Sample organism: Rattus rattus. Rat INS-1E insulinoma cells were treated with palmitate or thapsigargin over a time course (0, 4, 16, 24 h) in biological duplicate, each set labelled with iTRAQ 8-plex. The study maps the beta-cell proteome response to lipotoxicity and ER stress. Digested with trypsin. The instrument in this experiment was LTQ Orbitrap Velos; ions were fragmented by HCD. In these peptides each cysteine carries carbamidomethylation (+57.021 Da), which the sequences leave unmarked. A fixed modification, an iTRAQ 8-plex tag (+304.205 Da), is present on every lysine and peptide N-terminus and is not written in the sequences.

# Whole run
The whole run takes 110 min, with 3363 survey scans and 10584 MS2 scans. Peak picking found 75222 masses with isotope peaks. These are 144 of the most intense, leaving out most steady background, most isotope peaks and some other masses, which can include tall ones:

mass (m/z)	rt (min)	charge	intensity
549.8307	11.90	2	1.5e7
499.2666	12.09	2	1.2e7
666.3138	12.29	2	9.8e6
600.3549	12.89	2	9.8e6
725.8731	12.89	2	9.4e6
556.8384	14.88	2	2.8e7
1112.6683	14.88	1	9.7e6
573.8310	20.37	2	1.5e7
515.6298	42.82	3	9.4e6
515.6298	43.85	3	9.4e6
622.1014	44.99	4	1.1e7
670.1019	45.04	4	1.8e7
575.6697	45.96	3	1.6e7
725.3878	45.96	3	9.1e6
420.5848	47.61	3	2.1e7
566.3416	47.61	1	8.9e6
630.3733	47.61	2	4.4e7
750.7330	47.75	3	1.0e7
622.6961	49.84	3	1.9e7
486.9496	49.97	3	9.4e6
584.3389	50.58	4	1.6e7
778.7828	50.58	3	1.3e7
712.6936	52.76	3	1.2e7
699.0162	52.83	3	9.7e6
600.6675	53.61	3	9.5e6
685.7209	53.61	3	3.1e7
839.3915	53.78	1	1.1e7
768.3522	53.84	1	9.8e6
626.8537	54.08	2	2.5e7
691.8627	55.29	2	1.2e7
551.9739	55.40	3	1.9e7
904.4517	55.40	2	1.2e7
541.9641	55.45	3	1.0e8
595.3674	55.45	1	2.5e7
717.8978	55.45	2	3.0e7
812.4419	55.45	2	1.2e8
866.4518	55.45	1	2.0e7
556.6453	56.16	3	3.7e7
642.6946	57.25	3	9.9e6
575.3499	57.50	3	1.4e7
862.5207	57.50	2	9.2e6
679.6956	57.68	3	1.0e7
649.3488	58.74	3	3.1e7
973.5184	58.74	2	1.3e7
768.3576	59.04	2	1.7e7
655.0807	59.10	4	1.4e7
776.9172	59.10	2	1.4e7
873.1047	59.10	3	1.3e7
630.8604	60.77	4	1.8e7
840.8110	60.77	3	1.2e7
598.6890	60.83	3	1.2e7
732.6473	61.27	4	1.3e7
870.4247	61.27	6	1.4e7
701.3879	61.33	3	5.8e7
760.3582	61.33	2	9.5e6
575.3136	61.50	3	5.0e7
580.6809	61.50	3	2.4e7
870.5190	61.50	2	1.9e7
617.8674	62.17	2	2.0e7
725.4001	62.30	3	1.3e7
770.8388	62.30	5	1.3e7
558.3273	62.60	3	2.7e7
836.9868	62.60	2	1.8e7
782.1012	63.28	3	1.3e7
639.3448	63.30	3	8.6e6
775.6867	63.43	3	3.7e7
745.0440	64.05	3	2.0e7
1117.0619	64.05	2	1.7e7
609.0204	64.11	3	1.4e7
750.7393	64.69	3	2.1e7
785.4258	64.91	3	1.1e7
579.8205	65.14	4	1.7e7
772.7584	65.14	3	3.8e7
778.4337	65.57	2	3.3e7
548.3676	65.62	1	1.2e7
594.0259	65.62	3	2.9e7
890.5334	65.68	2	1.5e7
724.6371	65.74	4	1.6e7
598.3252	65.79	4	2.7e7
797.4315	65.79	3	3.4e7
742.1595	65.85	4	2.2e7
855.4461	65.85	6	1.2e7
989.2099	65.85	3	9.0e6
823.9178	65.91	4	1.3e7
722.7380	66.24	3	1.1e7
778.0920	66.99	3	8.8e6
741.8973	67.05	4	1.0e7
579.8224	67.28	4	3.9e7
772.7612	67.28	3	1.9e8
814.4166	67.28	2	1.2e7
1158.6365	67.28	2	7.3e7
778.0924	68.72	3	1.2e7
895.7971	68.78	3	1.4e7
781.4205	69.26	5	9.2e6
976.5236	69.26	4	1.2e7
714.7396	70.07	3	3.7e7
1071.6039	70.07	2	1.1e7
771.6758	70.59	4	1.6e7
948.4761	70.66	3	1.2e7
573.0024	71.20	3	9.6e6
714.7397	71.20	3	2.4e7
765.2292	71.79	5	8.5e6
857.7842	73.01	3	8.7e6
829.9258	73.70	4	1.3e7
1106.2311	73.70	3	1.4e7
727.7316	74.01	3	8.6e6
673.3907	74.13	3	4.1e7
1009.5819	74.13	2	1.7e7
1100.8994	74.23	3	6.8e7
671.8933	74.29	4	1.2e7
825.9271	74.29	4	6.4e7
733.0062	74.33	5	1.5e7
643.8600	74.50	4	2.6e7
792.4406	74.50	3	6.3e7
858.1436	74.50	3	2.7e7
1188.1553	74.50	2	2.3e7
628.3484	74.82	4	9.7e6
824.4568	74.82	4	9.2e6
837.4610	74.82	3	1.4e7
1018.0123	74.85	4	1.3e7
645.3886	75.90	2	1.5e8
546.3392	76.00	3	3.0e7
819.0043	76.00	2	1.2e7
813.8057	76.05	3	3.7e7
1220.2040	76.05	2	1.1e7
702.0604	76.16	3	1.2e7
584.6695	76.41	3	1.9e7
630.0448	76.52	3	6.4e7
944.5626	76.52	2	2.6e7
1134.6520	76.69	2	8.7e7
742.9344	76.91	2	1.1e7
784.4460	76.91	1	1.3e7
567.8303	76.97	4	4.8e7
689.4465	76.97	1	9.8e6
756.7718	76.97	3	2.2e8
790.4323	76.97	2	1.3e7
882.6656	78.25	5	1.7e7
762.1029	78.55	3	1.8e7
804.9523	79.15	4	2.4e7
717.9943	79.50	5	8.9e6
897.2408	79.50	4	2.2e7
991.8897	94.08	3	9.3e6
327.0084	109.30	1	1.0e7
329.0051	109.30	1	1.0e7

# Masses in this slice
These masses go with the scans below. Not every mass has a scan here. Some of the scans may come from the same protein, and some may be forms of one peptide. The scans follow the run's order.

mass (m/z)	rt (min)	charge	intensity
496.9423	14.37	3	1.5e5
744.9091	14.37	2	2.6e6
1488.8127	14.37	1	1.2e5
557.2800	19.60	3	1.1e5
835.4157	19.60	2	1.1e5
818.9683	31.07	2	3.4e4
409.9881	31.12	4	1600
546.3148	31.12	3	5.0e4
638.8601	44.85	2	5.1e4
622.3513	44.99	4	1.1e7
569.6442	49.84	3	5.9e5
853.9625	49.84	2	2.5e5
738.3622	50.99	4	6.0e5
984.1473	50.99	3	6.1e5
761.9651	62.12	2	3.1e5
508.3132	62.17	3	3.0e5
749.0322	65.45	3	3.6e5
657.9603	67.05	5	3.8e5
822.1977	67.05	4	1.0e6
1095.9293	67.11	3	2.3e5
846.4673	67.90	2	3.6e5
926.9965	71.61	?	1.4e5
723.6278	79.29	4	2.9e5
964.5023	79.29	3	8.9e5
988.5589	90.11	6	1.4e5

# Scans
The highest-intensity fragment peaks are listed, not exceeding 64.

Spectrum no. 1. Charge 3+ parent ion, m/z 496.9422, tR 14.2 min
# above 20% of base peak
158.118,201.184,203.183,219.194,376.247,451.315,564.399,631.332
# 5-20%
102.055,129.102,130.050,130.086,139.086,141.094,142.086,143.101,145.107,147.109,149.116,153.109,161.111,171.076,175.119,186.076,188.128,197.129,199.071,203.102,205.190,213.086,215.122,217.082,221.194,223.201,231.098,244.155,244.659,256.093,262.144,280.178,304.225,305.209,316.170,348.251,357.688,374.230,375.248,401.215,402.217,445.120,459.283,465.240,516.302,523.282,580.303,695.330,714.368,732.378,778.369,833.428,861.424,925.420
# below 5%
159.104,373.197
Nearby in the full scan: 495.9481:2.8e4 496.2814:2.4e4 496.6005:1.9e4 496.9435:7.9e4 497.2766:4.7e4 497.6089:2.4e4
Annotated peaks:
y1 +K: 451.315
y2 +I: 564.399
b1 +A: 376.247
b2 +M[Oxidation]: 523.282
b3 +G: 580.303
b4 +D: 695.330
b6 +TE: 925.420
b2-64: 459.283
b3-64: 516.302
b4-64: 631.332
b5-64: 732.378
b5-18: 778.369
b6-64: 861.424
a1: 348.251
immonium E: 102.055
tag ion: 305.209
Assignment: AM[Oxidation]GDTEIK
Probability: 99%
From: Coatomer subunit beta' (Copb2, O35142, Rattus norvegicus)

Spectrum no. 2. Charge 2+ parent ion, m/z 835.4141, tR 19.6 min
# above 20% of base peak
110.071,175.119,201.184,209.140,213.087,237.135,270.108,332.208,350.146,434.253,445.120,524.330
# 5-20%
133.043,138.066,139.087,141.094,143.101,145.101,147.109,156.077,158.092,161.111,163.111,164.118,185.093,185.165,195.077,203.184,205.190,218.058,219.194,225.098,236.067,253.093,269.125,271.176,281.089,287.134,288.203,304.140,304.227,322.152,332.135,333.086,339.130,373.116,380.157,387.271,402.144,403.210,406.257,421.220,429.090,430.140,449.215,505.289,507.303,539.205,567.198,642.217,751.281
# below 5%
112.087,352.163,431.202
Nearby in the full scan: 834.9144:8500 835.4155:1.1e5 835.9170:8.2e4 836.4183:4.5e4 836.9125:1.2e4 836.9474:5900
Annotated peaks:
y1 +R: 175.119
y2 +L: 288.203
y3 +V: 387.271
y4 +H: 524.330
b1 +E: 434.253
b2 +A: 505.289
y1-17: 158.092
y2-17: 271.176
y4-17: 507.303
a1: 406.257
int(PDG): 270.108
int(DGC): 333.086
int(PDH): 350.146
int(DHV): 352.163
int(CPD): 373.116
int(PDGC): 430.140
int(PDHV): 449.215
int(PDGCPD): 642.217
immonium H: 110.071
immonium R-17: 112.087
immonium C(cam): 133.043
Assignment: EAPDGCPDHVLR
Probability: 99%
From: Neurochondrin (Ncdn, O35095, Rattus norvegicus)

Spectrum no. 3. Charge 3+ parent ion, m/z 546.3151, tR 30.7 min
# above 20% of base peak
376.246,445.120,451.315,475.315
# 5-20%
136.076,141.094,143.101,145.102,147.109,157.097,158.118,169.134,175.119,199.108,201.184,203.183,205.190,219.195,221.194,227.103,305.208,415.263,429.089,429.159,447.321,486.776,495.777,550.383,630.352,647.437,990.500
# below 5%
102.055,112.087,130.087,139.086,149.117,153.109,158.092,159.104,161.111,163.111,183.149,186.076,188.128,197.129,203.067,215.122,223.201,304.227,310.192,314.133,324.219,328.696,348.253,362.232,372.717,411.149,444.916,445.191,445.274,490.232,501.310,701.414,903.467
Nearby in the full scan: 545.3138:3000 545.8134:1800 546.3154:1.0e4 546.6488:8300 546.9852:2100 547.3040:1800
Annotated peaks:
y1 +K: 451.315
y2 +V: 550.383
y3 +P: 647.437
y3^2: 324.219
b1 +A: 376.246
b2 +V: 475.315
b4 +PE: 701.414
b6 +SD: 903.467
b7 +S: 990.500
a1: 348.253
a2: 447.321
int(PES): 314.133
int(PESD): 429.159
immonium E: 102.055
tag ion: 305.208
Assignment: AVPESDSPVK
Probability: 99%
From: DNA ligase (Lig1, A0A8J8XFV7, Rattus norvegicus)

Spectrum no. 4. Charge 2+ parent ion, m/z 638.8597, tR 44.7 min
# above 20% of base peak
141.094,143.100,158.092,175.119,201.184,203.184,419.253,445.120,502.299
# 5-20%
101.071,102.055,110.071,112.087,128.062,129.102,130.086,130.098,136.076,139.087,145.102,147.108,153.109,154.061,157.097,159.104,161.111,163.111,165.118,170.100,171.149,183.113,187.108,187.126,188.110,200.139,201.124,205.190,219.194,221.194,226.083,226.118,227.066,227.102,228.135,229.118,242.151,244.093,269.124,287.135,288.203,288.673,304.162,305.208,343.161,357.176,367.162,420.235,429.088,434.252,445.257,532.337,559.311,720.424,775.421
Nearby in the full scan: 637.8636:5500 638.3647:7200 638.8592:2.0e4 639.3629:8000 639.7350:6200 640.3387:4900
Annotated peaks:
y1 +R: 175.119
y2 +E: 304.162
y4 +VV: 502.299
b1 +N: 419.253
b2 +L: 532.337
b4 +QD: 775.421
y1-17: 158.092
y2-17: 287.135
int(QDV): 343.161
int(LQD): 357.176
immonium Q: 101.071
immonium E: 102.055
immonium R-17: 112.087
tag ion: 305.208
Assignment: NLQDVVER
Probability: 99%
From: DNA ligase (Lig3, A6HHE1, Rattus norvegicus)

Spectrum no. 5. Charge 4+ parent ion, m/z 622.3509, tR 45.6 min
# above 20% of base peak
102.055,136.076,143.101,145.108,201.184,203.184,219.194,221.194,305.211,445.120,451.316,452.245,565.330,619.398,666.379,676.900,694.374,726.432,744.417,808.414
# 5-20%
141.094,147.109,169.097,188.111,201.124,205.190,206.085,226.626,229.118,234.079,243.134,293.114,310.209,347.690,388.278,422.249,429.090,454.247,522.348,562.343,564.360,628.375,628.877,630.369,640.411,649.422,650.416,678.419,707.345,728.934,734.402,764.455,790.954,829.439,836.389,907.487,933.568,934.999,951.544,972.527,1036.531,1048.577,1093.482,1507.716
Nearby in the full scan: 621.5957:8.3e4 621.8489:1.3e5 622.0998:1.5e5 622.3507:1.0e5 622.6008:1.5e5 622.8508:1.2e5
Annotated peaks:
y1 +K: 451.316
y2 +A: 522.348
y3 +P: 619.398
y3^2: 310.209
b1 +M[Oxidation]: 452.245
b2 +L: 565.330
b3 +E: 694.374
b4 +N: 808.414
b5 +V: 907.487
b6 +E: 1036.531
b3-64: 630.369
b4-64: 744.417
b6-64: 972.527
a3: 666.379
immonium E: 102.055
tag ion: 305.211
Assignment: M[Oxidation]LENVEVNGEKPAK
Probability: 90%
From: Peptidyl-prolyl cis-trans isomerase D (Ppid, Q6DGG0, Rattus norvegicus)

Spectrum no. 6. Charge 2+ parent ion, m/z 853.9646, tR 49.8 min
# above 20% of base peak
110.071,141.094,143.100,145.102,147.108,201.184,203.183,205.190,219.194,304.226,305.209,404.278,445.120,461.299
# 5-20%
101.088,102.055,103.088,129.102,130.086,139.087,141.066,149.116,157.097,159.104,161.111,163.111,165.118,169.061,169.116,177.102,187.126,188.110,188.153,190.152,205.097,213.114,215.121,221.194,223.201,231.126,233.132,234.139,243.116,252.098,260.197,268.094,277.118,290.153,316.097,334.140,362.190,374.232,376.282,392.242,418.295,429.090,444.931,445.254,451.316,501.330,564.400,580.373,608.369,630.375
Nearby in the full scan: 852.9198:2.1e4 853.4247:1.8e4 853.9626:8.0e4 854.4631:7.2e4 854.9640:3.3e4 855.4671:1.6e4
Annotated peaks:
y1 +K: 451.316
y2 +L: 564.400
b1 +V: 404.278
b2 +G: 461.299
b3 +F: 608.369
a1: 376.282
a3: 580.373
immonium E: 102.055
tag ion: 305.209
Assignment: VGFEGM[Oxidation]SDLK
Probability: 90%
From: E3 ubiquitin-protein ligase MIB1 (Mib1, D3ZUV2, Rattus norvegicus)

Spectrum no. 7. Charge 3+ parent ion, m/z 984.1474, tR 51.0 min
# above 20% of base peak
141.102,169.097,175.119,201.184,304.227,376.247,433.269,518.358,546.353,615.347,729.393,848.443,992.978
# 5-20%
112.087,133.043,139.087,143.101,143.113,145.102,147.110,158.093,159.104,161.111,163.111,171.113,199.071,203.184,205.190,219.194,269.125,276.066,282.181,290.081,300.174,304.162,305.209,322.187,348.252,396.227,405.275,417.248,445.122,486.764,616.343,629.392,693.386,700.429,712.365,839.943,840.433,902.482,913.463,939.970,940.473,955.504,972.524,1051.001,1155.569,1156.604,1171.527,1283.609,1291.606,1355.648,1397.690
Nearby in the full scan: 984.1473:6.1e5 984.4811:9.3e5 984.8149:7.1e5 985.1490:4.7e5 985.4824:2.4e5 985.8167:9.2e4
Annotated peaks:
y1 +R: 175.119
y2 +E: 304.162
y3 +L: 417.248
y5 +PT: 615.347
y6 +N: 729.393
y8 +SR: 972.524
y8^2: 486.764
y15^2: 848.443
y17^2 +CE: 992.978
b1 +A: 376.247
b2 +G: 433.269
b3 +I: 546.353
b4 +M[Oxidation]: 693.386
y1-17: 158.093
y6-17: 712.365
y8-17: 955.504
y10-17: 1155.569
y12-17: 1397.690
y15-17^2: 839.943
b4-64: 629.392
b5-64: 700.429
b7-64: 902.482
a1: 348.252
a2: 405.275
a3: 518.358
int(PA-28): 141.102
int(PA): 169.097
int(GI): 171.113
int(DC): 276.066
int(PAL): 282.181
int(CE): 290.081
int(PALN): 396.227
immonium R-17: 112.087
immonium C(cam): 133.043
tag ion: 305.209
y5 M+1: 616.343
y15-17^2 M+1: 840.433
Assignment: AGIM[Oxidation]ASDCEPALNQAESRNPTLER
Probability: 99%
From: Neurochondrin (Ncdn, O35095, Rattus norvegicus)

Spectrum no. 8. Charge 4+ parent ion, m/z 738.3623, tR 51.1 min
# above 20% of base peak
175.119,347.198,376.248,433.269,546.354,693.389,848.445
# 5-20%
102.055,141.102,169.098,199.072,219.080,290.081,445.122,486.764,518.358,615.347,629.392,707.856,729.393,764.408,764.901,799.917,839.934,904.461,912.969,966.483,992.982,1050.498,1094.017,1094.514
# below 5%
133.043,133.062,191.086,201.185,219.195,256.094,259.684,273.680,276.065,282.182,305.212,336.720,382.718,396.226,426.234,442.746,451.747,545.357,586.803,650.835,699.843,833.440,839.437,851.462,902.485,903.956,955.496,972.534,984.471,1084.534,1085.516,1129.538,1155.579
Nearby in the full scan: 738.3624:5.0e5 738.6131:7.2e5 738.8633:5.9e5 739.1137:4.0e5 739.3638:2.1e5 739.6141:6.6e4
Same neutral mass as scan 7, at another charge and at about the same time. The peaks in common include that scan's b4, y1, y5, y6, y8, y8^2, y15^2 and y17^2.
Annotated peaks:
y1 +R: 175.119
y5: 615.347
y6 +N: 729.393
y8 +SR: 972.534
y8^2: 486.764
y10^2 +AE: 586.803
y11^2 +Q: 650.835
y12^2 +N: 707.856
y14^2 +AL: 799.917
y15^2 +P: 848.445
y16^2 +E: 912.969
y17^2 +C: 992.982
y18^2 +D: 1050.498
y19^2 +S: 1094.017
y20^2 +A: 1129.538
b1 +A: 376.248
b2 +G: 433.269
b3 +I: 546.354
b4 +M[Oxidation]: 693.389
b6 +AS: 851.462
b7 +D: 966.483
y8-17: 955.496
y9-17: 1084.534
y10-17: 1155.579
y15-18^2: 839.437
y15-17^2: 839.934
y16-18^2: 903.956
y16-17^2: 904.461
y17-17^2: 984.471
y19-17^2: 1085.516
b4-64: 629.392
b6-18: 833.440
b7-64: 902.485
a3: 518.358
int(PA-28): 141.102
int(PA): 169.098
int(M[Oxidation]A-28): 191.086
int(M[Oxidation]A): 219.080
int(DC): 276.065
int(PAL): 282.182
int(CE): 290.081
int(PALN): 396.226
int(NPTL): 426.234
immonium E: 102.055
immonium C(cam): 133.043
tag ion: 305.212
y19^2 M+1: 1094.514
Assignment: AGIM[Oxidation]ASDCEPALNQAESRNPTLER
Probability: 99%
From: Neurochondrin (Ncdn, O35095, Rattus norvegicus)

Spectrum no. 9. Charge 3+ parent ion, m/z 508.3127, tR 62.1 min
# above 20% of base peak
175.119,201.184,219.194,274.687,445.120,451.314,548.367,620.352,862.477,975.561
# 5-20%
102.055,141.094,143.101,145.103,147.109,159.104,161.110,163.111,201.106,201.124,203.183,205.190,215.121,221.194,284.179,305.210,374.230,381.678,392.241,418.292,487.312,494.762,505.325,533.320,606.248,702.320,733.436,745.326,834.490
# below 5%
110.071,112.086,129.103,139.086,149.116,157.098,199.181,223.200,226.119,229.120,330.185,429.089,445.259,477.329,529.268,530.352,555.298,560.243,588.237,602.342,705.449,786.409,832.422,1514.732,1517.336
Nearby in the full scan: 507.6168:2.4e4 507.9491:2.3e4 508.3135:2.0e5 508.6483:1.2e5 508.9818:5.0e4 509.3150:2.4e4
Annotated peaks:
y1 +K: 451.314
y2 +P: 548.367
y2^2: 274.687
b1 +S: 392.241
b2 +L: 505.325
b3 +D: 620.352
b4 +L: 733.436
b5 +E: 862.477
b6 +I: 975.561
y2-18: 530.352
b2-18: 487.312
b3-18: 602.342
a2: 477.329
a4: 705.449
a5: 834.490
int(LD-28): 201.124
int(LD): 229.120
immonium E: 102.055
tag ion: 305.210
Assignment: SLDLEIPK
Probability: 99%
From: Protein arginine methyltransferase 9 (Prmt9, A0A8I6AMT6, Rattus norvegicus)

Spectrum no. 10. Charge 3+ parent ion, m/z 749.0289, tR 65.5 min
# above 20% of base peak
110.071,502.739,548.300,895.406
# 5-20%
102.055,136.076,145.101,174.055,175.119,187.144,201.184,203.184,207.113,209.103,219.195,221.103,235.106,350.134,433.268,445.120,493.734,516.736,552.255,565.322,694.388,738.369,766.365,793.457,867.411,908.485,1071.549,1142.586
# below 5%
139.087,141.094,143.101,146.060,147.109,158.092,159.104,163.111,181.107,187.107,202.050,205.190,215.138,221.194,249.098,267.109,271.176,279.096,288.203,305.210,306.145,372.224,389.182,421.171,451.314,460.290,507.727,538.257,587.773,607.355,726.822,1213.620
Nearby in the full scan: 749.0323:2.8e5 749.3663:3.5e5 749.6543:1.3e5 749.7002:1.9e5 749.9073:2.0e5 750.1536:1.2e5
Annotated peaks:
y1 +R: 175.119
y2 +I: 288.203
y4 +AT: 460.290
y5 +F: 607.355
y6 +S: 694.388
y7 +V: 793.457
y8 +D: 908.485
y9 +Y: 1071.549
y10 +A: 1142.586
y11 +A: 1213.620
b1 +Q: 433.268
b2 +D: 548.300
b3 +W[Dioxidation]: 766.365
b4 +E: 895.406
b5^2 +H: 516.736
b6^2 +A: 552.255
b7^2 +A: 587.773
b9^2 +YD: 726.822
y1-17: 158.092
y2-17: 271.176
y3-17: 372.224
b5-18^2: 507.727
a3: 738.369
a4: 867.411
int(HA-28): 181.107
int(VS): 187.107
int(TI-28): 187.144
int(AY-28): 207.113
int(HA): 209.103
int(TI): 215.138
int(AY): 235.106
int(EH-18): 249.098
int(EH): 267.109
int(YD): 279.096
int(AAY): 306.145
int(AYD): 350.134
int(AAYD): 421.171
immonium E: 102.055
immonium H: 110.071
immonium Y: 136.076
tag ion: 305.210
Assignment: QDW[Dioxidation]EHAAYDVSFATIR
Probability: 90%
From: Signal transducer and activator of transcription 1 (Stat1, A0A0G2JX93, Rattus norvegicus)

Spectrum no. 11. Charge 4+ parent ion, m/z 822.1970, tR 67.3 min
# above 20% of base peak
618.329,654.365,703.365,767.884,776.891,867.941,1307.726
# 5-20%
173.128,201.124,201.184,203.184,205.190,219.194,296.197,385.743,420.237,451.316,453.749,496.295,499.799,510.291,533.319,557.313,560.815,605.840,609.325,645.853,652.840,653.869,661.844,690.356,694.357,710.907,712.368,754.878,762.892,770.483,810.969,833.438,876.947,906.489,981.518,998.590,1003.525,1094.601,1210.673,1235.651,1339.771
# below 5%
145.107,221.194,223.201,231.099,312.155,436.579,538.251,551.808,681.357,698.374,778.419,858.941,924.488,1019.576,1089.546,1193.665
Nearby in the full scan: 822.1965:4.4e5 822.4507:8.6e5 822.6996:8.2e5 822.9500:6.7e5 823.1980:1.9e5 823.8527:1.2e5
Annotated peaks:
y1 +K: 451.316
y3 +RY: 770.483
y3^2: 385.743
y5 +ID: 998.590
y5^2: 499.799
y6^2 +D: 557.313
y7 +P: 1210.673
y7^2: 605.840
y8 +P: 1307.726
y8^2: 654.365
y8^3: 436.579
y9^2 +L: 710.907
y11^2 +SL: 810.969
b5: 906.489
b5^2: 453.749
b6 +L: 1019.576
b6^2: 510.291
b7^2 +T: 560.815
b8 +D: 1235.651
b8^2: 618.329
b9^2 +S: 661.844
b10^2 +T: 712.368
b11^2 +E: 776.891
b12^2 +I: 833.438
b13^2 +S: 876.947
y8-17^2: 645.853
b7-18^2: 551.808
b8-18^2: 609.325
b9-18^2: 652.840
b10-18^2: 703.365
b11-18^2: 767.884
b13-18^2: 867.941
b14-18^2: 924.488
b15-17^2: 981.518
int(IS-28): 173.128
int(IS): 201.124
int(TE): 231.099
int(PPDID): 538.251
int(PPDIDR): 694.357
Assignment: SRTEQLTDSTEISLLPPDIDRYK
Probability: 99%
From: Glycerol-3-phosphate dehydrogenase, mitochondrial (Gpd2, P35571, Rattus norvegicus)

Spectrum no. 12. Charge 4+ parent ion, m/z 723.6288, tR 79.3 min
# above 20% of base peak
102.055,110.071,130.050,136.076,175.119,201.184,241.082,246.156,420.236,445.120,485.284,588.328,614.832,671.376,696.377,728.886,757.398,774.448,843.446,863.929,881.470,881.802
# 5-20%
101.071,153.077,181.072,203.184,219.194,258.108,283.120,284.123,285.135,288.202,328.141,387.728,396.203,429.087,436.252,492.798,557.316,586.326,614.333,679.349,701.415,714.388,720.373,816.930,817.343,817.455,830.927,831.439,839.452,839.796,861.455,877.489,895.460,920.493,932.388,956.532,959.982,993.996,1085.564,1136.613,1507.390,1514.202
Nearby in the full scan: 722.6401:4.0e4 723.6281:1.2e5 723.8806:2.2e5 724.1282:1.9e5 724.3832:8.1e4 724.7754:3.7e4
Annotated peaks:
y1 +R: 175.119
y2 +A: 246.156
y5 +PAA: 485.284
y6 +T: 586.326
y7 +Q: 714.388
y8 +F: 861.455
b4: 774.448
b4^2: 387.728
b5^2 +P: 436.252
b6^2 +L: 492.798
b7^2 +E: 557.316
b8^2 +D: 614.832
b9^2 +L: 671.376
b10^2 +D: 728.886
b11^2 +G: 757.398
b12^2 +F: 830.927
y7-18: 696.377
y8-18: 843.446
y9-18: 956.532
y10-18: 1085.564
b10-17^2: 720.373
int(QE): 258.108
immonium Q: 101.071
immonium E: 102.055
b12^2 M+1: 831.439
Assignment: NRAQPLEDLDGFQELFQTPAAAR
Probability: 98%
From: Marker of proliferation Ki-67 (Mki67, D4A0Y6, Rattus norvegicus)

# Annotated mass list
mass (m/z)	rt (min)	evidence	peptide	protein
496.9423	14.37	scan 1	AM[Oxidation]GDTEIK	Copb2
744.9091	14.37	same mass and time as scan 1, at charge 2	AM[Oxidation]GDTEIK	Copb2
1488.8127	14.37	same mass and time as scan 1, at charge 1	AM[Oxidation]GDTEIK	Copb2
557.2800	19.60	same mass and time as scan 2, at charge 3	EAPDGCPDHVLR	Ncdn
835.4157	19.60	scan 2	EAPDGCPDHVLR	Ncdn
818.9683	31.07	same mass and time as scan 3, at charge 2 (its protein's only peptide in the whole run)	AVPESDSPVK	Lig1 (rests on one peptide)
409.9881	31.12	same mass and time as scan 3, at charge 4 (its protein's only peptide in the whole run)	AVPESDSPVK	Lig1 (rests on one peptide)
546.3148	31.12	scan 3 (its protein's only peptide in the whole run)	AVPESDSPVK	Lig1 (rests on one peptide)
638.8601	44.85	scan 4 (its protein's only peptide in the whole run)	NLQDVVER	Lig3 (rests on one peptide)
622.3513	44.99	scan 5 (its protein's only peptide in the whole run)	M[Oxidation]LENVEVNGEKPAK	Ppid (rests on one peptide)
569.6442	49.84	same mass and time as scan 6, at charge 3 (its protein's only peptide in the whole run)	VGFEGM[Oxidation]SDLK	Mib1 (rests on one peptide)
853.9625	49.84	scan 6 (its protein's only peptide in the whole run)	VGFEGM[Oxidation]SDLK	Mib1 (rests on one peptide)
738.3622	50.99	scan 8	AGIM[Oxidation]ASDCEPALNQAESRNPTLER	Ncdn
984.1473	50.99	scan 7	AGIM[Oxidation]ASDCEPALNQAESRNPTLER	Ncdn
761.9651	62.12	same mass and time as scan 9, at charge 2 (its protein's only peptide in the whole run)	SLDLEIPK	Prmt9 (rests on one peptide)
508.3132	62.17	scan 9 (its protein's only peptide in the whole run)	SLDLEIPK	Prmt9 (rests on one peptide)
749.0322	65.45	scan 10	QDW[Dioxidation]EHAAYDVSFATIR	Stat1
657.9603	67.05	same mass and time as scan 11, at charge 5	SRTEQLTDSTEISLLPPDIDRYK	Gpd2
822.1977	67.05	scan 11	SRTEQLTDSTEISLLPPDIDRYK	Gpd2
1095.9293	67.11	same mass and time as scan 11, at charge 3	SRTEQLTDSTEISLLPPDIDRYK	Gpd2
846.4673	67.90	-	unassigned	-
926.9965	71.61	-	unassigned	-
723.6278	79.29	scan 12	NRAQPLEDLDGFQELFQTPAAAR	Mki67
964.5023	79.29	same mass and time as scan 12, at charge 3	NRAQPLEDLDGFQELFQTPAAAR	Mki67
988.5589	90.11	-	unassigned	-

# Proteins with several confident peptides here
- Scans 2, 7 and 8: 2 peptides of Neurochondrin (Ncdn, O35095, Rattus norvegicus). These scans cover residues 15-38 and 93-104 of its 729 residues.